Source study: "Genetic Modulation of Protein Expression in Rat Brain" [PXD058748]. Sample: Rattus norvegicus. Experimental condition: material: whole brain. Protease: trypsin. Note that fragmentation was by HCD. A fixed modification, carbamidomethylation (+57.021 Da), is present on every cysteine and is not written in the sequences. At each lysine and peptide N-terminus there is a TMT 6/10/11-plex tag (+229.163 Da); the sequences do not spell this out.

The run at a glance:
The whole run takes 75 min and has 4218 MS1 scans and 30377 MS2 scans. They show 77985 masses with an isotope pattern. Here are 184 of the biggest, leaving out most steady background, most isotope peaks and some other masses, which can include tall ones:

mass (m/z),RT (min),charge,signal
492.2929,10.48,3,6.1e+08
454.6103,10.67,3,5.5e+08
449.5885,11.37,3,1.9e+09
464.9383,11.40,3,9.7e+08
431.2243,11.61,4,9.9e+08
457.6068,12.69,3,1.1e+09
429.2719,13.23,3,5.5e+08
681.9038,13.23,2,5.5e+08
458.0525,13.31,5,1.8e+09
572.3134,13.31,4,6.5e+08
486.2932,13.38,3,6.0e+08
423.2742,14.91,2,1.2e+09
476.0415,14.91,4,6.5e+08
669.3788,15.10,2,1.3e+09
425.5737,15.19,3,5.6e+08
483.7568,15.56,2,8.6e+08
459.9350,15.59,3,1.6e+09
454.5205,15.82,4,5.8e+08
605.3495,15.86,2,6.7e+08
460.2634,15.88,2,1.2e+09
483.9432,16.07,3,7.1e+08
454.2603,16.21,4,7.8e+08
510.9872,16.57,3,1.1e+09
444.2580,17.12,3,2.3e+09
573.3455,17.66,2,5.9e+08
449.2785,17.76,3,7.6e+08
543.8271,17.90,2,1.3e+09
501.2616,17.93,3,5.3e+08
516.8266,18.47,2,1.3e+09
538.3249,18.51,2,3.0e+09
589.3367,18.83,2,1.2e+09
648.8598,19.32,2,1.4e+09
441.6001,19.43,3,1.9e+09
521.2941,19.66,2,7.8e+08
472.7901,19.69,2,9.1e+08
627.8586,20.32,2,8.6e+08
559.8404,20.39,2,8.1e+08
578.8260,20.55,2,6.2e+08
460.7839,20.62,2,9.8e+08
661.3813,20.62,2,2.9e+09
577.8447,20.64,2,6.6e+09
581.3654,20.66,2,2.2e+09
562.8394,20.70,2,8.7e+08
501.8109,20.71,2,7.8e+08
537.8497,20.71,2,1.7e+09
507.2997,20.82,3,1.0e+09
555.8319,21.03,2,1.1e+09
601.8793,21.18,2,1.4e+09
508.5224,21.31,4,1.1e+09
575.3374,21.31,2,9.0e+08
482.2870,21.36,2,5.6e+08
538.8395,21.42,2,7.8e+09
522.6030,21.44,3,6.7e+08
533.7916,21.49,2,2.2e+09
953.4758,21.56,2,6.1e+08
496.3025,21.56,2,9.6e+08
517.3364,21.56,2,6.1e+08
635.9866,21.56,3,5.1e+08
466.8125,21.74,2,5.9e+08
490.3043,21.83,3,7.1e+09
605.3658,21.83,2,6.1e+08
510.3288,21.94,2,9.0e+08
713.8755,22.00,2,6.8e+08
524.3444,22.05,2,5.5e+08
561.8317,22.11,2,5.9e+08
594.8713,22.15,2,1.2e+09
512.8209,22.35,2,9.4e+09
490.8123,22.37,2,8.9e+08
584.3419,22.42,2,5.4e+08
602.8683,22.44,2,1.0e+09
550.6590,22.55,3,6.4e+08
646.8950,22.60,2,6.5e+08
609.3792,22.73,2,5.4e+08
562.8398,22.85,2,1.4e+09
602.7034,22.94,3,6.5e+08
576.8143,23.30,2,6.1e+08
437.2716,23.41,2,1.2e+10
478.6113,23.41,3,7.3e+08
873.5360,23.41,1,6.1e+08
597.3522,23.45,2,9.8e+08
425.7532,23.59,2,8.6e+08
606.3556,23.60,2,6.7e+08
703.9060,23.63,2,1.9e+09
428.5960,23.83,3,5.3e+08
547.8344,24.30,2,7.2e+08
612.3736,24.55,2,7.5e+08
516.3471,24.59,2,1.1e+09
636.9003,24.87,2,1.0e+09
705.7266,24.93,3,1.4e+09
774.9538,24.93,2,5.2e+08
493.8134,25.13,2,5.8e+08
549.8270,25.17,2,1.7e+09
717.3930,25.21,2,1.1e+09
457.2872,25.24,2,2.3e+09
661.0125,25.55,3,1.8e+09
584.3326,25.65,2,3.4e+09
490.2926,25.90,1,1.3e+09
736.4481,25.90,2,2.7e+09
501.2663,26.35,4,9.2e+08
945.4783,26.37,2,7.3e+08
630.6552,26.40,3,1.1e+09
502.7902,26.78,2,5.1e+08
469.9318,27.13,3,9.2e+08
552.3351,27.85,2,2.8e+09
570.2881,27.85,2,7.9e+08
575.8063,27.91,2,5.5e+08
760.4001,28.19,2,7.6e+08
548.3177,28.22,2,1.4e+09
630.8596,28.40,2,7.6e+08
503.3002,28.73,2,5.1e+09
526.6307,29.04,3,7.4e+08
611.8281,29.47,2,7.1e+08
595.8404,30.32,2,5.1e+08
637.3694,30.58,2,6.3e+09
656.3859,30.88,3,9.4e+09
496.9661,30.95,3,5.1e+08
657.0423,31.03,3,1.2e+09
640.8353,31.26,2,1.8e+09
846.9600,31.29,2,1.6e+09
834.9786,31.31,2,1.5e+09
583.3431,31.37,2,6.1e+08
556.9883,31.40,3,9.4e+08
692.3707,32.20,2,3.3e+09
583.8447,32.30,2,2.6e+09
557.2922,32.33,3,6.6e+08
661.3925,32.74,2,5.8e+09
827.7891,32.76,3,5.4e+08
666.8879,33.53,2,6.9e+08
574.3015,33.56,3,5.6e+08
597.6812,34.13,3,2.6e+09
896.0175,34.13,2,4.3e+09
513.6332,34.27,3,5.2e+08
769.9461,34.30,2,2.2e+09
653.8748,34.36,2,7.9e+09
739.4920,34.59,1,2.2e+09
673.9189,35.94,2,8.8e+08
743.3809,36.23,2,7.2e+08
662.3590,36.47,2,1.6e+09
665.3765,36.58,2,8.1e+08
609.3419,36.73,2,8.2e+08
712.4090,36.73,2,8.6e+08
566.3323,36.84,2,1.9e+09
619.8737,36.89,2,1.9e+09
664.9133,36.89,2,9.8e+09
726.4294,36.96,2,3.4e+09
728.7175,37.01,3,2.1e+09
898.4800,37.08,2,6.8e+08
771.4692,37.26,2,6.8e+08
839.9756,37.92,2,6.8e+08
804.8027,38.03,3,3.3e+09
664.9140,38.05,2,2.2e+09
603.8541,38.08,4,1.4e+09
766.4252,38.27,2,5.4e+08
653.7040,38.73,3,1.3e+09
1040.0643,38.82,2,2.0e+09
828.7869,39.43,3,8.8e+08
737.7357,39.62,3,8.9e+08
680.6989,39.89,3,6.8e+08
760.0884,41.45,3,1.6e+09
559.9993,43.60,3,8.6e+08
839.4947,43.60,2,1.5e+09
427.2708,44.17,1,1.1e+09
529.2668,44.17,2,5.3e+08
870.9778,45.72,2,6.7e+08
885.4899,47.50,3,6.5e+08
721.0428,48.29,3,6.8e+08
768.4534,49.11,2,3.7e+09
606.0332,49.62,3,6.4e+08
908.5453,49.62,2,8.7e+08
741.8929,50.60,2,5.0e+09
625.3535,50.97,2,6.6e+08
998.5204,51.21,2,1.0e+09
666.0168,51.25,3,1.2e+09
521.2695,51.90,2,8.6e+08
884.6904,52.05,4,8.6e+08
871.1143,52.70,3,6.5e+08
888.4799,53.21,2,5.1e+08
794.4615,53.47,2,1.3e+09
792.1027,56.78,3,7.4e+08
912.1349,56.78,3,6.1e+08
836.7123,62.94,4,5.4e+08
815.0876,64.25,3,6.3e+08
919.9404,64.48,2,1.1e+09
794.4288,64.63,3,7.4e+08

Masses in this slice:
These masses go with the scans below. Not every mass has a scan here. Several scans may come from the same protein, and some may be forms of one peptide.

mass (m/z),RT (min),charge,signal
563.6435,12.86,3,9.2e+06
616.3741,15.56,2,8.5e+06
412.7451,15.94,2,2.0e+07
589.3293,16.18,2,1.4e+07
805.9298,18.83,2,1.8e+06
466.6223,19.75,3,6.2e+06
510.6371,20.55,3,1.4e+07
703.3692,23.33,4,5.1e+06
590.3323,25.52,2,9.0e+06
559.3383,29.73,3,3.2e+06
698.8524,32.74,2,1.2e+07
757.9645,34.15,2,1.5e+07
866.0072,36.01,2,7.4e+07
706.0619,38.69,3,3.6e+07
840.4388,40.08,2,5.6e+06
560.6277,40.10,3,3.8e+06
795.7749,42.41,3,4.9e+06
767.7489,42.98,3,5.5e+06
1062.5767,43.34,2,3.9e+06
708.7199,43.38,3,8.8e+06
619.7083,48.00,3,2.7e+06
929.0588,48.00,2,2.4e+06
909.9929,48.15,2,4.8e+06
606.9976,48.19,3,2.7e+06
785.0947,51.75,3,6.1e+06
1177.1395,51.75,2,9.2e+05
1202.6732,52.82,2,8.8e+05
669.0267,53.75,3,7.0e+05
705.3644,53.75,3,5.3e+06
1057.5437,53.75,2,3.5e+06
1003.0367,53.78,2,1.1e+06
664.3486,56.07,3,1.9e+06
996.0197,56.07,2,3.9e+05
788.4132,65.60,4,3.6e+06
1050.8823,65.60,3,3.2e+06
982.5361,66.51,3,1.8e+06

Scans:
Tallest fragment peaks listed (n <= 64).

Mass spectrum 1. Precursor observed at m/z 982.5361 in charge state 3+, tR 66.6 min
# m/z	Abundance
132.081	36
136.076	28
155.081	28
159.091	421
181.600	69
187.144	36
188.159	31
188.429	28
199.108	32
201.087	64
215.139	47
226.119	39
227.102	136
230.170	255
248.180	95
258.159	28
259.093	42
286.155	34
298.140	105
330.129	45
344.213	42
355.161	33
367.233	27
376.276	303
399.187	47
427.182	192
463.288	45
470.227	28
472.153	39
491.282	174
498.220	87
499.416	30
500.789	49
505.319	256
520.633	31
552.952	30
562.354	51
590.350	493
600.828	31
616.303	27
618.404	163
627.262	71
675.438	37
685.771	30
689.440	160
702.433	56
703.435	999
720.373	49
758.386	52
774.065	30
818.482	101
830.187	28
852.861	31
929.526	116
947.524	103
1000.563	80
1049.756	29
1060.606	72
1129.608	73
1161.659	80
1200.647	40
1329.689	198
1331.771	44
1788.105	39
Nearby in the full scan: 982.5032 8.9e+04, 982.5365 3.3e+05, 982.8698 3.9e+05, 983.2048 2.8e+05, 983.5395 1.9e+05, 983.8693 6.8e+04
Best candidate: NFVIPEAEAEWVGLTLEEALEK 0.99
From: Large ribosomal subunit protein bL28m (Mrpl28, A0A8I6AFT9)
Fragment annotation: [(159.09, "imm. W"), (187.14, "LT-CO internal"), (199.11, "PE-CO internal"), (201.09, "EA internal"), (215.14, "LT internal"), (227.10, "PE internal"), (230.17, "intact tag"), (258.16, "WV-CO internal"), (259.09, "EE internal"), (286.16, "WV internal"), (298.14, "PEA internal"), (330.13, "EAE internal"), (344.21, "b(1)"), (376.28, "y(1)"), (427.18, "PEAE internal"), (463.29, "a(2)"), (491.28, "b(2)"), (498.22, "PEAEA internal"), (505.32, "y(2)"), (562.35, "a(3)"), (590.35, "b(3)"), (618.40, "y(3)"), (627.26, "PEAEAE internal"), (675.44, "a(4)"), (689.44, "y(4)"), (703.44, "b(4)"), (818.48, "y(5)"), (929.53, "b(6)"), (947.52, "y(6)"), (1000.56, "b(7)"), (1060.61, "y(7)"), (1129.61, "b(8)"), (1161.66, "y(8)"), (1200.65, "b(9)"), (1329.69, "b(10)"), (1331.77, "y(10)")]

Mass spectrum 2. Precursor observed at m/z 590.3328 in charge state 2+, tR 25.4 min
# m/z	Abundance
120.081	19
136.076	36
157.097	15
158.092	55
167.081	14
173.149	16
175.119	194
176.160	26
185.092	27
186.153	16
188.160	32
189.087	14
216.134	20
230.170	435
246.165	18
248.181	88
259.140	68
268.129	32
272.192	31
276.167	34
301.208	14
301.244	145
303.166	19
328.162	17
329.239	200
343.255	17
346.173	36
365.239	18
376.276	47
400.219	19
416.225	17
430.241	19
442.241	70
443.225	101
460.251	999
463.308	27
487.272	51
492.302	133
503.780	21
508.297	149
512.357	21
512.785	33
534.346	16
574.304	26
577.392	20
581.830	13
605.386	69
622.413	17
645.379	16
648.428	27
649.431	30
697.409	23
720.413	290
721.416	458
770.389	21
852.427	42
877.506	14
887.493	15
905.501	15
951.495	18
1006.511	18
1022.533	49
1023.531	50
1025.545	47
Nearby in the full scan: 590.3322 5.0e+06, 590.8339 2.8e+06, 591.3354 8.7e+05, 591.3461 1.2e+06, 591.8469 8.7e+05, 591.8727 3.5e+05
Best candidate: VYLDPSTR 0.99
From: Plectin (Plec, P30427)
Fragment annotation: [(136.08, "imm. Y"), (157.10, "PS-CO internal"), (158.09, "y(1)-NH3"), (167.08, "PS-H2O internal"), (175.12, "y(1)"), (185.09, "PS internal"), (189.09, "ST internal"), (230.17, "intact tag"), (259.14, "y(2)-NH3"), (276.17, "y(2)"), (301.24, "a(1)"), (329.24, "b(1)"), (346.17, "y(3)-NH3"), (442.24, "y(4)-H2O"), (443.23, "y(4)-NH3"), (460.25, "y(4)"), (492.30, "b(2)"), (577.39, "a(3)"), (605.39, "b(3)"), (720.41, "b(4)")]

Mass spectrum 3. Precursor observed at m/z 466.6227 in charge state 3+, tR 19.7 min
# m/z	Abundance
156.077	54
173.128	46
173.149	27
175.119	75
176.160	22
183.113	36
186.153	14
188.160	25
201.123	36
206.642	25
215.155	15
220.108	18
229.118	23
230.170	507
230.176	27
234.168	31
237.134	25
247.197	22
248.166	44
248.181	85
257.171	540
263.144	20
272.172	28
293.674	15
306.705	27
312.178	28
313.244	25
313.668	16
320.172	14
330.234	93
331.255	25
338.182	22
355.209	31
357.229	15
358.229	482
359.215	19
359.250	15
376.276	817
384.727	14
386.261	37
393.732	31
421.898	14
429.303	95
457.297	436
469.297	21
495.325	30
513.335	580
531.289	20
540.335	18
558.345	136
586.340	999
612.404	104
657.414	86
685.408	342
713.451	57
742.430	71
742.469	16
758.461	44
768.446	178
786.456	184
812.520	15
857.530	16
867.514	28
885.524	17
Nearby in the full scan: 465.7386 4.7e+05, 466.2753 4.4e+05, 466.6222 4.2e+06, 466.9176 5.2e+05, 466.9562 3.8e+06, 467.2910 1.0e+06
Best candidate: QVEVTVHK 0.99
From: Plectin (Plec, P30427)
Fragment annotation: [(173.13, "VT-CO internal"), (183.11, "VT-H2O internal"), (201.12, "VT internal"), (229.12, "VE internal"), (230.17, "intact tag"), (237.13, "VH internal"), (257.17, "y(2)^2"), (306.71, "y(3)^2"), (320.17, "TVH-H2O internal"), (330.23, "a(1)"), (338.18, "TVH internal"), (357.23, "y(4)^2"), (358.23, "b(1)"), (359.25, "y(1)-NH3"), (376.28, "y(1)"), (429.30, "a(2)"), (457.30, "b(2)"), (495.33, "y(2)-H2O"), (513.34, "y(2)"), (558.35, "a(3)"), (586.34, "b(3)"), (612.40, "y(3)"), (657.41, "a(4)"), (685.41, "b(4)"), (713.45, "y(4)"), (758.46, "a(5)"), (768.45, "b(5)-H2O"), (786.46, "b(5)"), (812.52, "y(5)"), (857.53, "a(6)"), (867.51, "b(6)-H2O"), (885.52, "b(6)")]

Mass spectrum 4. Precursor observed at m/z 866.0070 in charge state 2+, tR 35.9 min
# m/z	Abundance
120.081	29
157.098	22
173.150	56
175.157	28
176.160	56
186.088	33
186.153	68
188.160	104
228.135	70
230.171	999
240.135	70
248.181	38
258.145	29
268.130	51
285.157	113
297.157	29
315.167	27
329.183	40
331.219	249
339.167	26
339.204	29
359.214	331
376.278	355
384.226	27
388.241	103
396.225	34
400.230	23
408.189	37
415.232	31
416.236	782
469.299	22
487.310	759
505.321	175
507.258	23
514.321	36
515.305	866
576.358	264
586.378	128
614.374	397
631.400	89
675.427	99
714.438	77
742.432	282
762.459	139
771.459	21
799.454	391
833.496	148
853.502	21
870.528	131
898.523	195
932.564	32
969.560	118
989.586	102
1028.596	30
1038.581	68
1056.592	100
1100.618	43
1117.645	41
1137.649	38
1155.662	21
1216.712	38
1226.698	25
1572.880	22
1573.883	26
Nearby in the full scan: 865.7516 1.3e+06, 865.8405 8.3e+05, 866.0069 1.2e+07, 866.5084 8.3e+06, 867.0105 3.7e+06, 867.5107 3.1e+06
Best candidate: EGVVQGVASVAEK 0.99
From: Beta-synuclein (Sncb, Q63754)
Fragment annotation: [(157.10, "GV internal"), (186.09, "QG internal"), (228.14, "VQ internal"), (230.17, "intact tag"), (240.14, "VAS-H2O internal"), (258.15, "VAS internal"), (285.16, "VQG internal"), (315.17, "GVAS internal"), (329.18, "ASVA internal"), (331.22, "a(1)"), (359.21, "b(1)"), (376.28, "y(1)"), (384.23, "GVVQ internal"), (388.24, "a(2)"), (416.24, "b(2)"), (487.31, "a(3)"), (505.32, "y(2)"), (515.31, "b(3)"), (576.36, "y(3)"), (586.38, "a(4)"), (614.37, "b(4)"), (675.43, "y(4)"), (714.44, "a(5)"), (742.43, "b(5)"), (762.46, "y(5)"), (771.46, "a(6)"), (799.45, "b(6)"), (833.50, "y(6)"), (870.53, "a(7)"), (898.52, "b(7)"), (932.56, "y(7)"), (969.56, "b(8)"), (989.59, "y(8)"), (1028.60, "a(9)"), (1038.58, "b(9)-H2O"), (1056.59, "b(9)"), (1100.62, "y(9)-NH3"), (1117.65, "y(9)"), (1137.65, "b(10)-H2O"), (1155.66, "b(10)"), (1216.71, "y(10)"), (1226.70, "b(11)")]

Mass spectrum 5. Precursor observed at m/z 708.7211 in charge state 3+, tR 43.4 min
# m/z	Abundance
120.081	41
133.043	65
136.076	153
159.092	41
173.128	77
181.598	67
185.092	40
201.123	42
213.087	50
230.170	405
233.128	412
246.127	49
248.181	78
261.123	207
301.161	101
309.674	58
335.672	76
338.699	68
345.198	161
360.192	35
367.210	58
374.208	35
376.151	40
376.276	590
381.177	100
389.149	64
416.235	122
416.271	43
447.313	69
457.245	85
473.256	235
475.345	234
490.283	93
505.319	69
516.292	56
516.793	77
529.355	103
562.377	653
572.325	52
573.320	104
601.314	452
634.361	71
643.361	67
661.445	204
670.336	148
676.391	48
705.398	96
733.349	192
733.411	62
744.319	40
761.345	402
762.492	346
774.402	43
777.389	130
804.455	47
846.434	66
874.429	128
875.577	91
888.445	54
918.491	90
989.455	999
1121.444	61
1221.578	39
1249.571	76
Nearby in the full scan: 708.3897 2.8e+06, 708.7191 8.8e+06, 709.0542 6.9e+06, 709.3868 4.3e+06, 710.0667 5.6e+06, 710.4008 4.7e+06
Best candidate: DAGQCIDPYITVSVK 0.99
From: Axin interactor, dorsalization-associated protein (Aida, B1WBV1)
Fragment annotation: [(133.04, "imm. C(cam)"), (136.08, "imm. Y"), (173.13, "TV-CO internal"), (185.09, "DP-CO internal"), (201.12, "TV internal"), (213.09, "DP internal"), (230.17, "intact tag"), (233.13, "PY-CO internal"), (261.12, "PY internal"), (345.20, "b(1)"), (374.21, "PYI internal"), (376.15, "DPY internal"), (376.28, "y(1)"), (389.15, "CID internal"), (416.24, "b(2)"), (473.26, "b(3)"), (475.35, "y(2)"), (562.38, "y(3)"), (573.32, "a(4)"), (601.31, "b(4)"), (661.45, "y(4)"), (733.35, "a(5)"), (744.32, "b(5)-NH3"), (761.35, "b(5)"), (762.49, "y(5)"), (846.43, "a(6)"), (874.43, "b(6)"), (875.58, "y(6)"), (989.46, "b(7)"), (1221.58, "a(9)"), (1249.57, "b(9)")]

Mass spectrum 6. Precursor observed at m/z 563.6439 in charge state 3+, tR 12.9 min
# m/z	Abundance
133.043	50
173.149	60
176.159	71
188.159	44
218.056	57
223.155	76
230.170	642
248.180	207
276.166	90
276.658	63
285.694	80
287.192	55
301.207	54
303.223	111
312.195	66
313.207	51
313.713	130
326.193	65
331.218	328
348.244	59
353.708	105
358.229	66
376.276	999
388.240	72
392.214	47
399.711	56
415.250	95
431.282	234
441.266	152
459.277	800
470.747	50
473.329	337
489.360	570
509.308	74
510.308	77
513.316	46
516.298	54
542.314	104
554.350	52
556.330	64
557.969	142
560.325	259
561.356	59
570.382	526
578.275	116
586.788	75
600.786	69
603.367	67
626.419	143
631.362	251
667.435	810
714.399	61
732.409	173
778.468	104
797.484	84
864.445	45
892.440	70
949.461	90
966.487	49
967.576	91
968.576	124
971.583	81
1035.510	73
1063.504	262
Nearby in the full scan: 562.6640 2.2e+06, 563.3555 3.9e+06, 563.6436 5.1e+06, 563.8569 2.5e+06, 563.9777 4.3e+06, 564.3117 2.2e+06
Best candidate: AGTTATCGNHIK 0.99
From: Coronin-7 (Coro7, O35828)
Fragment annotation: [(133.04, "imm. C(cam)"), (230.17, "intact tag"), (301.21, "b(1)"), (313.71, "y(3)^2"), (358.23, "b(2)"), (376.28, "y(1)"), (431.28, "a(3)"), (441.27, "b(3)-H2O"), (459.28, "b(3)"), (470.75, "y(6)-NH3^2"), (489.36, "y(2)"), (542.31, "b(4)-H2O"), (557.97, "prec-NH3^3"), (560.33, "b(4)"), (600.79, "b(10)^2"), (603.37, "a(5)"), (626.42, "y(3)"), (631.36, "b(5)"), (714.40, "b(6)-H2O"), (732.41, "b(6)"), (797.48, "y(5)"), (864.45, "a(7)"), (892.44, "b(7)"), (949.46, "b(8)"), (1035.51, "a(9)"), (1063.50, "b(9)")]

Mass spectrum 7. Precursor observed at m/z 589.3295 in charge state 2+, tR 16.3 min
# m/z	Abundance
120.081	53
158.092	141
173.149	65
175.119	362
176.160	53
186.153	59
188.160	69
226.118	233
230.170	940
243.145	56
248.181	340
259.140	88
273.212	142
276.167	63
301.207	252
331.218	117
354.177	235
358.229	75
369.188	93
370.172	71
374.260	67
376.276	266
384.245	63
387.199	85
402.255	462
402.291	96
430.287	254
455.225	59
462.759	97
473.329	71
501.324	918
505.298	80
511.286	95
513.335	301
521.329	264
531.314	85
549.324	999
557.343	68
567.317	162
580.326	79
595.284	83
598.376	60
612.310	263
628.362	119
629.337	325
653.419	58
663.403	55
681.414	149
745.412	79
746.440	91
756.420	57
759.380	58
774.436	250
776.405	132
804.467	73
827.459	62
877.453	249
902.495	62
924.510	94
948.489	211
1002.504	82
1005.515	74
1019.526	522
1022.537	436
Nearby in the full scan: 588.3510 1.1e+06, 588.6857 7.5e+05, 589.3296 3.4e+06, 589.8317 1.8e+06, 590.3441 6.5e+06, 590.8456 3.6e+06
Best candidate: ATFPQQTR 0.99
From: RING-type E3 ubiquitin transferase (Dzip3, D4A1V8)
Fragment annotation: [(120.08, "imm. F"), (158.09, "y(1)-NH3"), (175.12, "y(1)"), (226.12, "PQ internal"), (230.17, "intact tag"), (259.14, "y(2)-NH3"), (273.21, "a(1)"), (276.17, "y(2)"), (301.21, "b(1)"), (354.18, "PQQ internal"), (374.26, "a(2)"), (384.25, "b(2)-H2O"), (387.20, "y(3)-NH3"), (402.26, "b(2)"), (455.23, "PQQT internal"), (521.33, "a(3)"), (531.31, "b(3)-H2O"), (549.32, "b(3)"), (580.33, "prec-H2O^2"), (612.31, "y(5)-NH3"), (628.36, "b(4)-H2O"), (629.34, "y(5)"), (746.44, "a(5)"), (756.42, "b(5)-H2O"), (759.38, "y(6)-NH3"), (774.44, "b(5)"), (776.41, "y(6)"), (877.45, "y(7)"), (902.50, "b(6)")]
Likely co-fragmented peptide: TVAPM(+15.99)PPAQDHK, charge 3, m/z 589.33; its peaks: y(1) 376.28, b(2) 430.29, b(3) 501.32, y(2) 513.34, b(4) 598.38, b(5) 745.41, y(5) 827.46, y(6) 924.51

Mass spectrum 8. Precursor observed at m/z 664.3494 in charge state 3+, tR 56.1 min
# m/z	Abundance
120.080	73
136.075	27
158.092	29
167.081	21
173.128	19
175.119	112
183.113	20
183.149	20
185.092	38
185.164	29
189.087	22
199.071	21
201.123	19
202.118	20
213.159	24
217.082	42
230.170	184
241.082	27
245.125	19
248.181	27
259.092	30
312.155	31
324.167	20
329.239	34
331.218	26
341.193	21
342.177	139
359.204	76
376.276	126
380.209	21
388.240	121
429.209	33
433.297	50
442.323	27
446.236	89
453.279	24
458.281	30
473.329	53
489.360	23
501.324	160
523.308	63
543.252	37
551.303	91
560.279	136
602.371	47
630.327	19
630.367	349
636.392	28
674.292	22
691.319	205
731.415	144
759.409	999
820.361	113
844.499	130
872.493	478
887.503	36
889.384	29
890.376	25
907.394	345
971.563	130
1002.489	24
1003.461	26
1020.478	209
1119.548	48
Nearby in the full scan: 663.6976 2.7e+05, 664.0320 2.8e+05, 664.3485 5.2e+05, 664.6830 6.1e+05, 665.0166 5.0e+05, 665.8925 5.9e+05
Best candidate: TGLEELVLSEMNSPSR 0.99
From: GRIP1-associated protein 1 (Gripap1, Q9JHZ4)
Fragment annotation: [(158.09, "y(1)-NH3"), (167.08, "SP-H2O internal"), (173.13, "LS-CO internal"), (175.12, "y(1)"), (183.11, "LS-H2O internal"), (185.09, "SP internal"), (185.16, "LV-CO internal"), (189.09, "SE-CO internal"), (199.07, "SE-H2O internal"), (201.12, "LS internal"), (213.16, "LV internal"), (217.08, "SE internal"), (230.17, "intact tag"), (241.08, "EE-H2O internal"), (245.13, "y(2)-NH3"), (259.09, "EE internal"), (331.22, "b(1)"), (341.19, "y(3)-H2O"), (342.18, "y(3)-NH3"), (359.20, "y(3)"), (388.24, "b(2)"), (429.21, "y(4)-NH3"), (446.24, "y(4)"), (473.33, "a(3)"), (501.32, "b(3)"), (543.25, "y(5)-NH3"), (560.28, "y(5)"), (602.37, "a(4)"), (630.37, "b(4)"), (674.29, "y(6)-NH3"), (691.32, "y(6)"), (731.42, "a(5)"), (759.41, "b(5)"), (820.36, "y(7)"), (844.50, "a(6)"), (872.49, "b(6)"), (889.38, "y(8)-H2O"), (890.38, "y(8)-NH3"), (907.39, "y(8)"), (971.56, "b(7)"), (1003.46, "y(9)-NH3"), (1020.48, "y(9)"), (1119.55, "y(10)")]

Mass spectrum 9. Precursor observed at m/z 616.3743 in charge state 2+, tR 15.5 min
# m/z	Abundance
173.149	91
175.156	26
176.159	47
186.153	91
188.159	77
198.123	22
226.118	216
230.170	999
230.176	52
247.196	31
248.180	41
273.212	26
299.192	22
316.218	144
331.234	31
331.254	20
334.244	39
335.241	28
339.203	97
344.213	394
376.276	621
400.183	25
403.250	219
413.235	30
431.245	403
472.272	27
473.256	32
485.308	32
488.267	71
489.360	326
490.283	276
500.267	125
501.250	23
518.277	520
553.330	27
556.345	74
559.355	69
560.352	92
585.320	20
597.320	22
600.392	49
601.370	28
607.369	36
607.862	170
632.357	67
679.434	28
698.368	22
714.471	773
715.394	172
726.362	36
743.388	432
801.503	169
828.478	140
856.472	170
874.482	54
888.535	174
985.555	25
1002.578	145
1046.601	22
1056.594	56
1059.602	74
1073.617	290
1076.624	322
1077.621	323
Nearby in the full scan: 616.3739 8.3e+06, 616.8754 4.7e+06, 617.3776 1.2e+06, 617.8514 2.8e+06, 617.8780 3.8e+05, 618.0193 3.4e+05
Best candidate: NSSPQIK 0.75
From: Transient receptor potential cation channel subfamily V member 2 (Trpv2, Q9WUD2), if the peptide is right
Fragment annotation: [(198.12, "PQ-CO internal"), (226.12, "PQ internal"), (230.17, "intact tag"), (316.22, "a(1)"), (339.20, "PQI internal"), (344.21, "b(1)"), (376.28, "y(1)"), (400.18, "SSPQ internal"), (403.25, "a(2)"), (413.24, "b(2)-H2O"), (431.25, "b(2)"), (489.36, "y(2)"), (490.28, "a(3)"), (500.27, "b(3)-H2O"), (501.25, "b(3)-NH3"), (518.28, "b(3)"), (597.32, "b(4)-H2O"), (600.39, "y(3)-NH3"), (607.37, "prec-H2O^2"), (607.86, "prec-NH3^2"), (714.47, "y(4)"), (715.39, "a(5)"), (726.36, "b(5)-NH3"), (743.39, "b(5)"), (801.50, "y(5)"), (828.48, "a(6)"), (856.47, "b(6)"), (888.54, "y(6)")]

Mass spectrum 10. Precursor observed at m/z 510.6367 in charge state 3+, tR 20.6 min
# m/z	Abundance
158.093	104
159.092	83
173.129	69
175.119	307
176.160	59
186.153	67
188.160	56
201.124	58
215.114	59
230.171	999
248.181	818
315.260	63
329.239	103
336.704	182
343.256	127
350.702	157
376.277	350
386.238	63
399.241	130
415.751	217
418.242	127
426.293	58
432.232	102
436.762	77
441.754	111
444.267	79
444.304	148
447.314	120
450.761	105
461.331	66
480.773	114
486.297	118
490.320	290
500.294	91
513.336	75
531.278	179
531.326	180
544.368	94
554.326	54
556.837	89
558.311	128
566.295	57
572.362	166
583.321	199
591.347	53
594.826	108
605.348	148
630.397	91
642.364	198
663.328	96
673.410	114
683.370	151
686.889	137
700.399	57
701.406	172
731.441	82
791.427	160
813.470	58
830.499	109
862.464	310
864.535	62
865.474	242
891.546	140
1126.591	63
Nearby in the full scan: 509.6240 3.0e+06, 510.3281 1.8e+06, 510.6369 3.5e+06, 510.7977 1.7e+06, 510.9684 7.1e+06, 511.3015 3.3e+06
Best candidate: RQGEVTVLSVGR 0.99
From: RELT-like 1 (Rell1, A0A8I6AI49)
Fragment annotation: [(158.09, "y(1)-NH3"), (175.12, "y(1)"), (215.11, "y(2)-NH3"), (230.17, "intact tag"), (350.70, "b(4)^2"), (418.24, "y(4)"), (441.75, "b(6)-H2O^2"), (450.76, "b(6)^2"), (500.29, "b(7)^2"), (531.33, "y(5)"), (554.33, "b(3)-NH3"), (556.84, "b(8)^2"), (591.35, "b(9)-H2O^2"), (630.40, "y(6)"), (683.37, "b(4)-NH3"), (700.40, "b(4)"), (731.44, "y(7)")]

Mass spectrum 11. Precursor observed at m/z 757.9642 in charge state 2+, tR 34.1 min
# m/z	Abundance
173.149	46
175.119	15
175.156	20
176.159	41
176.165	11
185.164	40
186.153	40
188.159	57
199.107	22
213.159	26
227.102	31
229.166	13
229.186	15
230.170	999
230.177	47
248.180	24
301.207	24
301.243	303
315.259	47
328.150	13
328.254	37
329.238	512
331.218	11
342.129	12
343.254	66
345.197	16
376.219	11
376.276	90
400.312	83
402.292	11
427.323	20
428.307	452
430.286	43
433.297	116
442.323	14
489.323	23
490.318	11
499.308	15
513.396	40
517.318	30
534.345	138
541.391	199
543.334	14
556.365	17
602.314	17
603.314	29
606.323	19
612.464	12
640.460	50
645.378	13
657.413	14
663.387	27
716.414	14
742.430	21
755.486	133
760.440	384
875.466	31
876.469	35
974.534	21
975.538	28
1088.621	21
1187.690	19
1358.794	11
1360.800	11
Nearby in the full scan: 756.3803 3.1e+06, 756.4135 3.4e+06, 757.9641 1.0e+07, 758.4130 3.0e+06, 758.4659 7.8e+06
Best candidate: VVIVDPETGK 0.99
From: Plectin (Plec, P30427)
Fragment annotation: [(185.16, "VI-CO internal"), (199.11, "PE-CO internal"), (213.16, "VI internal"), (227.10, "PE internal"), (230.17, "intact tag"), (301.24, "a(1)"), (328.15, "PET internal"), (329.24, "b(1)"), (342.13, "DPE internal"), (376.28, "y(1)"), (400.31, "a(2)"), (428.31, "b(2)"), (433.30, "y(2)"), (513.40, "a(3)"), (517.32, "y(3)-NH3"), (534.35, "y(3)"), (541.39, "b(3)"), (612.46, "a(4)"), (640.46, "b(4)"), (645.38, "y(4)-H2O"), (663.39, "y(4)"), (742.43, "y(5)-H2O"), (755.49, "b(5)"), (760.44, "y(5)"), (875.47, "y(6)"), (876.47, "y(6) isotope"), (974.53, "y(7)")]

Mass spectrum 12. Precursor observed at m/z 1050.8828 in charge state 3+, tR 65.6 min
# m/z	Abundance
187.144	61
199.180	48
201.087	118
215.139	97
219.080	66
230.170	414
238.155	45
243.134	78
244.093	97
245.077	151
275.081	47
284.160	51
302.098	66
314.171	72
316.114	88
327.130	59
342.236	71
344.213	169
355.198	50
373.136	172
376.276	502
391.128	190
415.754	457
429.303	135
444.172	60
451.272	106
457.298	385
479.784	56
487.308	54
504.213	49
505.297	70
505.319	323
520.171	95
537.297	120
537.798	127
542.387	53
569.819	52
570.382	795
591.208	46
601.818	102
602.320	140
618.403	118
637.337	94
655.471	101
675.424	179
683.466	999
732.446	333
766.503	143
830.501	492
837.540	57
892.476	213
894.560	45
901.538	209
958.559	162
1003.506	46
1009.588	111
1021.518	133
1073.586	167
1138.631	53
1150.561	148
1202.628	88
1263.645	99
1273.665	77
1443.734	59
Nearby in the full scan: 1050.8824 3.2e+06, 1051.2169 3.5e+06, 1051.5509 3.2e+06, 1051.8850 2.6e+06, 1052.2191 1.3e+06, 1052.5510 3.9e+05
Best candidate: NILIM(+15.99)AGDEASTIAEIIEECGGLEK 0.99
From: Importin subunit alpha (Kpna3, Q56R18)
Fragment annotation: [(187.14, "TI-CO internal"), (201.09, "EA internal"), (215.14, "TI internal"), (219.08, "M(+15.99)A internal"), (230.17, "intact tag"), (243.13, "EI internal"), (244.09, "AGD internal"), (245.08, "DE internal"), (275.08, "CGG internal"), (302.10, "GDE internal"), (314.17, "IAE internal"), (316.11, "DEA internal"), (344.21, "b(1)"), (373.14, "AGDE internal"), (376.28, "y(1)"), (391.13, "M(+15.99)AGD internal"), (429.30, "a(2)"), (457.30, "b(2)"), (487.31, "y(2)-H2O"), (505.32, "y(2)"), (542.39, "a(3)"), (570.38, "b(3)"), (618.40, "y(3)"), (655.47, "a(4)"), (675.42, "y(4)"), (683.47, "b(4)"), (732.45, "y(5)"), (766.50, "b(5)-CH4SO"), (830.50, "b(5)"), (837.54, "b(6)-CH4SO"), (892.48, "y(6)"), (894.56, "b(7)-CH4SO"), (901.54, "b(6)"), (958.56, "b(7)"), (1003.51, "y(7)-H2O"), (1009.59, "b(8)-CH4SO"), (1021.52, "y(7)"), (1073.59, "b(8)"), (1138.63, "b(9)-CH4SO"), (1150.56, "y(8)"), (1202.63, "b(9)"), (1263.65, "y(9)"), (1273.67, "b(10)"), (1443.73, "b(12)-H2O")]

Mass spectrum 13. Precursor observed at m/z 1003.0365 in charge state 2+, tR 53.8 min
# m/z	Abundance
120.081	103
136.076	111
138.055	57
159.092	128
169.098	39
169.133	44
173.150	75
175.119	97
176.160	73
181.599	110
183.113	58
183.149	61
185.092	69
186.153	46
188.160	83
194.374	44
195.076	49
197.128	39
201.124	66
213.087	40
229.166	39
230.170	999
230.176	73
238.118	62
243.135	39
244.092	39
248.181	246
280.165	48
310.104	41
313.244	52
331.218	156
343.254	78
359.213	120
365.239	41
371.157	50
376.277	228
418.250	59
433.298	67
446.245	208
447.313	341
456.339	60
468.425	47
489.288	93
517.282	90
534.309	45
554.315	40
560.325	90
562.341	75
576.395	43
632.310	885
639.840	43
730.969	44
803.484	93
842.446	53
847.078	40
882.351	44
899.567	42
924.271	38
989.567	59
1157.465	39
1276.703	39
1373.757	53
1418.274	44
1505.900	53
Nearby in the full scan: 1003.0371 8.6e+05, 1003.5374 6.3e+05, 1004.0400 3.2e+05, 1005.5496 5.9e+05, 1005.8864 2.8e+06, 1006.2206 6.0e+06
Best candidate: ESADPLSSWLQDAK 0.99
From: Plectin (Plec, P30427)
Fragment annotation: [(159.09, "imm. W"), (183.11, "LS-H2O internal"), (185.09, "DP-CO internal"), (201.12, "LS internal"), (213.09, "DP internal"), (230.17, "intact tag"), (244.09, "QD internal"), (331.22, "a(1)"), (359.21, "b(1)"), (371.16, "SADP internal"), (376.28, "y(1)"), (418.25, "a(2)"), (446.25, "b(2)"), (447.31, "y(2)"), (489.29, "a(3)"), (517.28, "b(3)"), (562.34, "y(3)"), (632.31, "b(4)"), (803.48, "y(5)"), (842.45, "b(6)"), (989.57, "y(6)"), (1276.70, "y(9)"), (1373.76, "y(10)")]

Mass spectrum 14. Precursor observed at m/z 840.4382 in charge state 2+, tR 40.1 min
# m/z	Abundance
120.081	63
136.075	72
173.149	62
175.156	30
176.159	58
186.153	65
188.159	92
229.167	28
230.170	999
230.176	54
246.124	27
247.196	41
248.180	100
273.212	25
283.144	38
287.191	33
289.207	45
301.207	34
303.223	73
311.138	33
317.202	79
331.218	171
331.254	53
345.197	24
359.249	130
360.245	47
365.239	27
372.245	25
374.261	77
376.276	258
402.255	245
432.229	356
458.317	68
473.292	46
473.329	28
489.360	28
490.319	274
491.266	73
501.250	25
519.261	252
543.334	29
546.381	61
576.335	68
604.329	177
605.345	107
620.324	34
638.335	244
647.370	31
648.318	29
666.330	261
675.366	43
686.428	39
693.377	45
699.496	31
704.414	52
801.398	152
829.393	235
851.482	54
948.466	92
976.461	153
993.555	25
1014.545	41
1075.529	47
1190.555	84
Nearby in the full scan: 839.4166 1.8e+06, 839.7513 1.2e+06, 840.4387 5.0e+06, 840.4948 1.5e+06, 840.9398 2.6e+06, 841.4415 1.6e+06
Best candidate: SDSFYFVDNK 0.99
From: Similar to Unc-119 protein homolog (Retinal protein 4) (RRG4) (Predicted), isoform CRA_a (Unc119b, A6J1W7)
Fragment annotation: [(120.08, "imm. F"), (136.08, "imm. Y"), (230.17, "intact tag"), (283.14, "FY-CO internal"), (289.21, "a(1)"), (311.14, "FY internal"), (317.20, "b(1)"), (359.25, "y(1)-NH3"), (376.28, "y(1)"), (432.23, "b(2)"), (473.29, "y(2)-NH3"), (490.32, "y(2)"), (491.27, "a(3)"), (501.25, "b(3)-H2O"), (519.26, "b(3)"), (605.35, "y(3)"), (638.34, "a(4)"), (648.32, "b(4)-H2O"), (666.33, "b(4)"), (704.41, "y(4)"), (801.40, "a(5)"), (829.39, "b(5)"), (851.48, "y(5)"), (948.47, "a(6)"), (976.46, "b(6)"), (1014.55, "y(6)"), (1075.53, "b(7)"), (1190.56, "b(8)")]

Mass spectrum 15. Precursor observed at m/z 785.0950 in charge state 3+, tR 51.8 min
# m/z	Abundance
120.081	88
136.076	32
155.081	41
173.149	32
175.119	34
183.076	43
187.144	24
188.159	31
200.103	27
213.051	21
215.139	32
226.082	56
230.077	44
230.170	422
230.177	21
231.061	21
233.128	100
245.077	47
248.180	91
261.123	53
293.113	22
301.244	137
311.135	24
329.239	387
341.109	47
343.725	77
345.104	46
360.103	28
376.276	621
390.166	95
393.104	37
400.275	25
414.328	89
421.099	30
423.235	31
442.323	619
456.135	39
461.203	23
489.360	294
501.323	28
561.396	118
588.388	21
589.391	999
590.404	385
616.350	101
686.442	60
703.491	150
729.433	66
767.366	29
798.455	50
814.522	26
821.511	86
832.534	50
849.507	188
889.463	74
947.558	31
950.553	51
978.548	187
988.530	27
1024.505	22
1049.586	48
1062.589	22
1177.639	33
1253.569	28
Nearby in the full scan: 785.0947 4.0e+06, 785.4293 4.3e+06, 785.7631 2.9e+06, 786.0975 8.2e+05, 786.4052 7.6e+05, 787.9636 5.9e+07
Best candidate: VIFPYEAQNDDELTIK 0.99
From: SH3 domain-containing kinase-binding protein 1 (Sh3kbp1, Q925Q9)
Fragment annotation: [(120.08, "imm. F"), (136.08, "imm. Y"), (187.14, "LT-CO internal"), (200.10, "AQ internal"), (215.14, "LT internal"), (230.08, "ND internal"), (230.17, "intact tag"), (231.06, "DD internal"), (233.13, "PY-CO internal"), (245.08, "DE internal"), (261.12, "PY internal"), (293.11, "YE internal"), (301.24, "a(1)"), (329.24, "b(1)"), (345.10, "NDD internal"), (360.10, "DDE internal"), (376.28, "y(1)"), (390.17, "PYE internal"), (414.33, "a(2)"), (442.32, "b(2)"), (461.20, "PYEA internal"), (489.36, "y(2)"), (561.40, "a(3)"), (589.39, "b(3)"), (590.40, "y(3)"), (686.44, "b(4)"), (703.49, "y(4)"), (814.52, "y(5)-H2O"), (821.51, "a(5)"), (832.53, "y(5)"), (849.51, "b(5)"), (947.56, "y(6)"), (950.55, "a(6)"), (978.55, "b(6)"), (1049.59, "b(7)"), (1062.59, "y(7)"), (1177.64, "b(8)")]

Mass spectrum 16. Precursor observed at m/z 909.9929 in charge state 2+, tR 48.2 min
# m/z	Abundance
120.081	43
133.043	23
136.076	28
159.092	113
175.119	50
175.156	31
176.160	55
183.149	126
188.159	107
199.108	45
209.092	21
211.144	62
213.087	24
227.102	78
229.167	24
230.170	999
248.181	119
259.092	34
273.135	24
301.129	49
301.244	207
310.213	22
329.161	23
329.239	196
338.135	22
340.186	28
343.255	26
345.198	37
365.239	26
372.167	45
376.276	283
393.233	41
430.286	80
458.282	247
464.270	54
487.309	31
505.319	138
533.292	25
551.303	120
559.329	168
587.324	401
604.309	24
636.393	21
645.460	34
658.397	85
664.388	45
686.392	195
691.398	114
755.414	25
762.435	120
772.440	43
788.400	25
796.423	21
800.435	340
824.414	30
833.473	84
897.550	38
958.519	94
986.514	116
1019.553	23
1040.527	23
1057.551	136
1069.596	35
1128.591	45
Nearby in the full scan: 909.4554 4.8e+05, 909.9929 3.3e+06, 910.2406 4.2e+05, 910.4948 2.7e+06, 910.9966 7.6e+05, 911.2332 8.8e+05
Best candidate: VEEVNWAAWEK 0.99
From: Transient receptor potential cation channel subfamily V member 2 (Trpv2, Q9WUD2)
Fragment annotation: [(159.09, "imm. W"), (230.17, "intact tag"), (259.09, "EE internal"), (273.14, "NW-CO internal"), (301.13, "NW internal"), (301.24, "a(1)"), (329.16, "WAA internal"), (329.24, "b(1)"), (372.17, "NWA internal"), (376.28, "y(1)"), (430.29, "a(2)"), (458.28, "b(2)"), (487.31, "y(2)-H2O"), (505.32, "y(2)"), (559.33, "a(3)"), (587.32, "b(3)"), (658.40, "a(4)"), (686.39, "b(4)"), (691.40, "y(3)"), (762.44, "y(4)"), (772.44, "a(5)"), (800.44, "b(5)"), (833.47, "y(5)"), (958.52, "a(6)"), (986.51, "b(6)"), (1019.55, "y(6)"), (1040.53, "b(7)-NH3"), (1057.55, "b(7)"), (1128.59, "b(8)")]

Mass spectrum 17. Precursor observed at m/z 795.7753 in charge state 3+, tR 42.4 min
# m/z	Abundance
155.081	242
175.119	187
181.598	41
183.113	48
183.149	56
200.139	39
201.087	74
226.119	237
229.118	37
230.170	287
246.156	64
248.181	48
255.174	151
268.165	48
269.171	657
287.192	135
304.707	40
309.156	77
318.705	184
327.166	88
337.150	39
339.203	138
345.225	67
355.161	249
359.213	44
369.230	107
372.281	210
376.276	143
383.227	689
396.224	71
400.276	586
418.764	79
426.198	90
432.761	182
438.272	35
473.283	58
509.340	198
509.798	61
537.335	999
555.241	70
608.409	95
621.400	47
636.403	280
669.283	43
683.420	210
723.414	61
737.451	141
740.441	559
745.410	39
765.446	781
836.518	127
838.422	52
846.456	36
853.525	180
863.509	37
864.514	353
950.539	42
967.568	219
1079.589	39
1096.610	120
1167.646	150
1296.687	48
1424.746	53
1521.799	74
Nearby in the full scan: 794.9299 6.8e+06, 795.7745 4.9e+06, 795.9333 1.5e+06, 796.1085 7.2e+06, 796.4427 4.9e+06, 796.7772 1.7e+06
Best candidate: GIHVEVPGAEAENLGPLQVAR 0.99
From: Electron transfer flavoprotein subunit beta (Etfb, Q68FU3)
Fragment annotation: [(155.08, "PG internal"), (175.12, "y(1)"), (201.09, "AE internal"), (226.12, "PGA internal"), (229.12, "VE internal"), (230.17, "intact tag"), (246.16, "y(2)"), (268.17, "LGP internal"), (269.17, "b(3)^2"), (287.19, "b(1)"), (318.71, "b(4)^2"), (339.20, "PLQ internal"), (345.23, "y(3)"), (355.16, "PGAE internal"), (372.28, "a(2)"), (383.23, "b(5)^2"), (396.22, "GPLQ internal"), (400.28, "b(2)"), (426.20, "PGAEA internal"), (432.76, "b(6)^2"), (438.27, "PLQV internal"), (473.28, "y(4)"), (509.34, "a(3)"), (509.80, "b(8)^2"), (537.34, "b(3)"), (555.24, "PGAEAE internal"), (608.41, "a(4)"), (636.40, "b(4)"), (683.42, "y(6)"), (723.41, "y(7)-NH3"), (737.45, "a(5)"), (740.44, "y(7)"), (765.45, "b(5)"), (836.52, "a(6)"), (853.53, "y(8)"), (864.51, "b(6)"), (950.54, "y(9)-NH3"), (967.57, "y(9)"), (1079.59, "y(10)-NH3"), (1096.61, "y(10)"), (1167.65, "y(11)"), (1296.69, "y(12)"), (1424.75, "y(14)"), (1521.80, "y(15)")]

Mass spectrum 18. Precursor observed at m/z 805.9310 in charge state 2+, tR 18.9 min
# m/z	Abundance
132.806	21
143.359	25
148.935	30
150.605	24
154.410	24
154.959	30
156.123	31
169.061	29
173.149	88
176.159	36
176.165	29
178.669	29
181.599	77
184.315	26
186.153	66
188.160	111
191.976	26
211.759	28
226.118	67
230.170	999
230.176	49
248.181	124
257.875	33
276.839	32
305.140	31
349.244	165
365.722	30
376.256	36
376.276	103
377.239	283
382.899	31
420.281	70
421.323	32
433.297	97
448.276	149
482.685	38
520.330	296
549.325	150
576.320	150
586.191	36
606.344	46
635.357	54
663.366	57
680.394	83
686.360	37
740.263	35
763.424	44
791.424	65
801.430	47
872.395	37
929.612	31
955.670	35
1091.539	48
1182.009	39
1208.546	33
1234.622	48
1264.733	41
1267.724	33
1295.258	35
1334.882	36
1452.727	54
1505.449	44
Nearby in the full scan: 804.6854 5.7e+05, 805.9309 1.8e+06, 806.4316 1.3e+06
Best candidate: FATGGQGQDSGK 0.99
From: Protein HIRA (Hira, A0ABK0LY86)
Fragment annotation: [(230.17, "intact tag"), (349.24, "a(1)"), (376.28, "y(1)"), (377.24, "b(1)"), (420.28, "a(2)"), (433.30, "y(2)"), (448.28, "b(2)"), (520.33, "y(3)"), (549.33, "b(3)"), (606.34, "b(4)"), (635.36, "y(4)"), (663.37, "b(5)"), (791.42, "b(6)"), (1091.54, "b(9)"), (1234.62, "y(11)")]

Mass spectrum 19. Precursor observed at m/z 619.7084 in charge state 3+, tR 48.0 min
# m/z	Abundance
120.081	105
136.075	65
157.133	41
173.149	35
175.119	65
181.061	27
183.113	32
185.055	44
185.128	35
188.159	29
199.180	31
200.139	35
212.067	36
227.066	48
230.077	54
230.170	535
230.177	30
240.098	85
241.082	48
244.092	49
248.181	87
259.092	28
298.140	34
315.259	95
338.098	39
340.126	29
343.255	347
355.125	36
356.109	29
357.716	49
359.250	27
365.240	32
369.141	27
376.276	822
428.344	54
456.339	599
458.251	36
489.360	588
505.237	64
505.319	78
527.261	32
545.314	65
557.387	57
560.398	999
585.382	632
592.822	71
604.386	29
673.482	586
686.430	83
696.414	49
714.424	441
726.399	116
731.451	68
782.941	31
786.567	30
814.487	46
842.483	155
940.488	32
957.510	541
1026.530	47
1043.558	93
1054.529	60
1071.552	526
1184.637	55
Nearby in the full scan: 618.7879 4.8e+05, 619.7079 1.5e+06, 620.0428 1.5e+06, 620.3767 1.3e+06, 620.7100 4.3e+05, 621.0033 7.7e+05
Best candidate: LIEEQDNIIALK 0.99
From: Guanylate-binding protein 2 (Gbp2, Q63663)
Fragment annotation: [(157.13, "IA-CO internal"), (185.13, "IA internal"), (230.08, "DN internal"), (230.17, "intact tag"), (241.08, "EE-H2O internal"), (244.09, "QD internal"), (259.09, "EE internal"), (315.26, "a(1)"), (343.26, "b(1)"), (359.25, "y(1)-NH3"), (376.28, "y(1)"), (428.34, "a(2)"), (456.34, "b(2)"), (489.36, "y(2)"), (557.39, "a(3)"), (560.40, "y(3)"), (585.38, "b(3)"), (673.48, "y(4)"), (686.43, "a(4)"), (696.41, "b(4)-H2O"), (714.42, "b(4)"), (786.57, "y(5)"), (814.49, "a(5)"), (842.48, "b(5)"), (940.49, "b(6)-NH3"), (957.51, "b(6)"), (1043.56, "a(7)"), (1054.53, "b(7)-NH3"), (1071.55, "b(7)"), (1184.64, "b(8)")]

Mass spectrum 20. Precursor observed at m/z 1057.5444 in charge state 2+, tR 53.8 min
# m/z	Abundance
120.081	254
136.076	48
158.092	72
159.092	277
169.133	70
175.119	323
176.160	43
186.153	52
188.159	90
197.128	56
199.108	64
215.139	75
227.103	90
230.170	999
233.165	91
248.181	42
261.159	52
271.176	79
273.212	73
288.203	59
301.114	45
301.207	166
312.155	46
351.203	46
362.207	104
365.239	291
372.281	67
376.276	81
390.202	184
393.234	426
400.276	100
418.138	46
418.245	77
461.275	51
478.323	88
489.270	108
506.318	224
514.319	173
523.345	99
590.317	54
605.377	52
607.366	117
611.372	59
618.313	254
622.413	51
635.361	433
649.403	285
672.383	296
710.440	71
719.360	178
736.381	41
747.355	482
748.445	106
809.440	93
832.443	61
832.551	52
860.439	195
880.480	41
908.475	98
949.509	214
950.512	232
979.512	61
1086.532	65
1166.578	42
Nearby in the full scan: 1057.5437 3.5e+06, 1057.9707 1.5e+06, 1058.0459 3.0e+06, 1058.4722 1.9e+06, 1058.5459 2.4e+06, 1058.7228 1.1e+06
Best candidate: YLEICAADGQDTLFLR 0.99
From: Alpha-1-syntrophin (Snta1, A0A8J8Y1B9)
Fragment annotation: [(120.08, "imm. F"), (136.08, "imm. Y"), (158.09, "y(1)-NH3"), (175.12, "y(1)"), (230.17, "intact tag"), (271.18, "y(2)-NH3"), (288.20, "y(2)"), (301.11, "DGQ internal"), (362.21, "TLF internal"), (365.24, "a(1)"), (393.23, "b(1)"), (418.14, "CAAD internal"), (418.25, "y(3)-NH3"), (478.32, "a(2)"), (506.32, "b(2)"), (607.37, "a(3)"), (635.36, "b(3)"), (649.40, "y(5)"), (748.45, "b(4)"), (880.48, "a(5)"), (908.48, "b(5)"), (949.51, "y(8)"), (950.51, "y(8) isotope"), (979.51, "b(6)")]

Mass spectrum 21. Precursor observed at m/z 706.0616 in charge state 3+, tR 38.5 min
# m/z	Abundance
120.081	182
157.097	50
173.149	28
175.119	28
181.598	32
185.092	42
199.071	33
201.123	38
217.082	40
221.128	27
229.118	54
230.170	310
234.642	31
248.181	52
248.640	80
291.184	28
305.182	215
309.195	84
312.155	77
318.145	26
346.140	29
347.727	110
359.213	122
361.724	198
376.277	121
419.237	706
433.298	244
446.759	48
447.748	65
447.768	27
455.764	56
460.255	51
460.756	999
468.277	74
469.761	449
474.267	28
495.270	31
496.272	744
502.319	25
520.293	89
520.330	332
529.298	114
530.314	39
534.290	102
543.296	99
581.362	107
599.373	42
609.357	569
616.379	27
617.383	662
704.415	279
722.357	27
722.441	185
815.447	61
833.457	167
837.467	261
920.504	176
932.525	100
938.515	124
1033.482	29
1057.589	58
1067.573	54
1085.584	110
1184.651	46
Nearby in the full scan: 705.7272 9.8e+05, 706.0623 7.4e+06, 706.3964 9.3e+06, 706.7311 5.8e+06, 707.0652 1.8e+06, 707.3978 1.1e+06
Best candidate: EHIIDTFVVESPSGK 0.99
From: Glycylpeptide N-tetradecanoyltransferase (Nmt2, A0A8I5ZLL5)
Fragment annotation: [(120.08, "imm. F"), (157.10, "SP-CO internal"), (185.09, "SP internal"), (199.07, "DT-H2O internal"), (201.12, "ID-CO internal"), (217.08, "DT internal"), (229.12, "ID internal"), (230.17, "intact tag"), (248.64, "b(2)^2"), (305.18, "b(3)^2"), (309.20, "y(4)^2"), (359.21, "b(1)"), (361.72, "b(4)^2"), (376.28, "y(1)"), (419.24, "b(5)^2"), (433.30, "y(2)"), (460.76, "b(6)-H2O^2"), (468.28, "a(2)"), (469.76, "b(6)^2"), (496.27, "b(2)"), (502.32, "y(3)-H2O"), (520.33, "y(3)"), (534.29, "b(7)-H2O^2"), (543.30, "b(7)^2"), (581.36, "a(3)"), (599.37, "y(4)-H2O"), (609.36, "b(3)"), (617.38, "y(4)"), (704.42, "y(5)"), (722.44, "b(4)"), (815.45, "y(6)-H2O"), (833.46, "y(6)"), (837.47, "b(5)"), (920.50, "b(6)-H2O"), (932.53, "y(7)"), (938.52, "b(6)"), (1057.59, "a(7)"), (1067.57, "b(7)-H2O"), (1085.58, "b(7)"), (1184.65, "b(8)")]

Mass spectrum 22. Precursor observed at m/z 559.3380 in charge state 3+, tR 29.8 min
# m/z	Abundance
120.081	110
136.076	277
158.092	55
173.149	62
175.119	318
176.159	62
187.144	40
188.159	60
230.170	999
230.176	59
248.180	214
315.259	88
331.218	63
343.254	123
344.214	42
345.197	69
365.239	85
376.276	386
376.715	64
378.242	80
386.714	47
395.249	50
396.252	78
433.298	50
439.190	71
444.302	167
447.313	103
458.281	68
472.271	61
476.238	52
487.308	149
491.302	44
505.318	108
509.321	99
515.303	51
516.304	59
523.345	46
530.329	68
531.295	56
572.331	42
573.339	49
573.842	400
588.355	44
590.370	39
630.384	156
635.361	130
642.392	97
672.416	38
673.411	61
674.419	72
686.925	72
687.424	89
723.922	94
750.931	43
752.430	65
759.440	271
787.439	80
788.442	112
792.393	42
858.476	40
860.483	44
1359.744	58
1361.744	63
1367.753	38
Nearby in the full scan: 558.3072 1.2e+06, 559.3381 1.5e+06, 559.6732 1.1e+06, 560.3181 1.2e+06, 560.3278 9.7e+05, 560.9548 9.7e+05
Best candidate: TISKEEILER 0.99
From: Peroxisomal bifunctional enzyme (Ehhadh, P07896)
Fragment annotation: [(158.09, "y(1)-NH3"), (175.12, "y(1)"), (230.17, "intact tag"), (331.22, "b(1)"), (444.30, "b(2)"), (509.32, "b(5)^2"), (530.33, "y(4)"), (573.34, "y(7)^2"), (573.84, "b(6)^2"), (630.38, "b(7)^2"), (686.93, "b(8)^2"), (687.42, "ISKE internal")]

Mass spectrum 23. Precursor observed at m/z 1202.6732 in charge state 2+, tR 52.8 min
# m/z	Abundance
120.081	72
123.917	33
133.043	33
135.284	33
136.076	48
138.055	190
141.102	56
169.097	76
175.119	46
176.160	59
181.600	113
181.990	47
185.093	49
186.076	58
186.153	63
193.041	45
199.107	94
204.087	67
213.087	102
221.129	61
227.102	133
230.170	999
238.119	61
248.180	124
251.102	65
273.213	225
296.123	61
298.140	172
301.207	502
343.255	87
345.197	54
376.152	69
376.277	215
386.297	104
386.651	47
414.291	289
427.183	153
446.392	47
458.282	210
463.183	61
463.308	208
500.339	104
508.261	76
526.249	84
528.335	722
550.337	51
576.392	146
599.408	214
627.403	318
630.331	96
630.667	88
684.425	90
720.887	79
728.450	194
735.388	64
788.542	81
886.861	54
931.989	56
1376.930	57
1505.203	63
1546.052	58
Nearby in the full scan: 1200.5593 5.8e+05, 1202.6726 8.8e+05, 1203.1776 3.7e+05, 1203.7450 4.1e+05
Best candidate: ALNVTPDYSPEAEVLLSK 0.99
From: Tetratricopeptide repeat protein 5 (Ttc5, Q5BK48)
Fragment annotation: [(136.08, "imm. Y"), (230.17, "intact tag"), (273.21, "a(1)"), (298.14, "PEA internal"), (301.21, "b(1)"), (376.15, "PDY internal"), (376.28, "y(1)"), (386.30, "a(2)"), (414.29, "b(2)"), (427.18, "PEAE internal"), (463.18, "PDYS internal"), (463.31, "y(2)"), (500.34, "a(3)"), (526.25, "PEAEV internal"), (528.34, "b(3)"), (576.39, "y(3)"), (599.41, "a(4)"), (627.40, "b(4)"), (728.45, "b(5)"), (788.54, "y(5)")]

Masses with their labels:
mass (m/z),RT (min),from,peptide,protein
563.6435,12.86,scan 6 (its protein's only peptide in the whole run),AGTTATCGNHIK,Coro7 (rests on one peptide)
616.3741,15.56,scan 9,NSSPQIK (uncertain),"Trpv2, if the peptide is right"
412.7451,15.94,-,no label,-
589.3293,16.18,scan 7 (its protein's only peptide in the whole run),ATFPQQTR,Dzip3 (rests on one peptide)
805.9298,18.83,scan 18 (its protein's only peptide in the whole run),FATGGQGQDSGK,Hira (rests on one peptide)
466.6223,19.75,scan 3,QVEVTVHK,Plec
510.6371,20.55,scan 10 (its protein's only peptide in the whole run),RQGEVTVLSVGR,Rell1 (rests on one peptide)
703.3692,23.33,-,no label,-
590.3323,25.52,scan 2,VYLDPSTR,Plec
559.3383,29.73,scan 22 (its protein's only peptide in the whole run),TISKEEILER,Ehhadh (rests on one peptide)
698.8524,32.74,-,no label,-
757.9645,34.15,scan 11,VVIVDPETGK,Plec
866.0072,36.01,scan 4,EGVVQGVASVAEK,Sncb
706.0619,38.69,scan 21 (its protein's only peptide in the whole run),EHIIDTFVVESPSGK,Nmt2 (rests on one peptide)
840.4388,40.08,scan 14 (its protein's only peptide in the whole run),SDSFYFVDNK,Unc119b (rests on one peptide)
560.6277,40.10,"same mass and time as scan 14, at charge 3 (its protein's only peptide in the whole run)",SDSFYFVDNK,Unc119b (rests on one peptide)
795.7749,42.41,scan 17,GIHVEVPGAEAENLGPLQVAR,Etfb
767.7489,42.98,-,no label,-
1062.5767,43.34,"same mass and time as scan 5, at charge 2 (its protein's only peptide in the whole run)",DAGQCIDPYITVSVK,Aida (rests on one peptide)
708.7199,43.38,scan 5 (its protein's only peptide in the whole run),DAGQCIDPYITVSVK,Aida (rests on one peptide)
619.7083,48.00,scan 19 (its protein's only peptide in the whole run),LIEEQDNIIALK,Gbp2 (rests on one peptide)
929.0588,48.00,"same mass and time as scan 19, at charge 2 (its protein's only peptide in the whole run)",LIEEQDNIIALK,Gbp2 (rests on one peptide)
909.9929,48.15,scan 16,VEEVNWAAWEK,Trpv2
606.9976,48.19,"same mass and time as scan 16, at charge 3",VEEVNWAAWEK,Trpv2
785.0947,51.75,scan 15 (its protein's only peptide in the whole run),VIFPYEAQNDDELTIK,Sh3kbp1 (rests on one peptide)
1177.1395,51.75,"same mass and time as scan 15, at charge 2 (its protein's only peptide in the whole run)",VIFPYEAQNDDELTIK,Sh3kbp1 (rests on one peptide)
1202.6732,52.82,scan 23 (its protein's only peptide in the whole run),ALNVTPDYSPEAEVLLSK,Ttc5 (rests on one peptide)
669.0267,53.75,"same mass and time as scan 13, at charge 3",ESADPLSSWLQDAK,Plec
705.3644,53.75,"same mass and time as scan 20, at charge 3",YLEICAADGQDTLFLR,Snta1
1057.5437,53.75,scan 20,YLEICAADGQDTLFLR,Snta1
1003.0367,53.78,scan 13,ESADPLSSWLQDAK,Plec
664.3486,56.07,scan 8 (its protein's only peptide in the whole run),TGLEELVLSEMNSPSR,Gripap1 (rests on one peptide)
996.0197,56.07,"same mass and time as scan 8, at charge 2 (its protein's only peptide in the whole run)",TGLEELVLSEMNSPSR,Gripap1 (rests on one peptide)
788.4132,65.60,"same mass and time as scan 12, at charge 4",NILIM(+15.99)AGDEASTIAEIIEECGGLEK,Kpna3
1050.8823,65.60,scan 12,NILIM(+15.99)AGDEASTIAEIIEECGGLEK,Kpna3
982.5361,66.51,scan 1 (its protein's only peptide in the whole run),NFVIPEAEAEWVGLTLEEALEK,Mrpl28 (rests on one peptide)

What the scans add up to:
- Scans 2, 3, 11 and 13: 4 peptides of Plectin (Plec, P30427). These scans cover residues 957-964, 1354-1367, 3320-3327 and 4281-4290 of its 4687 residues.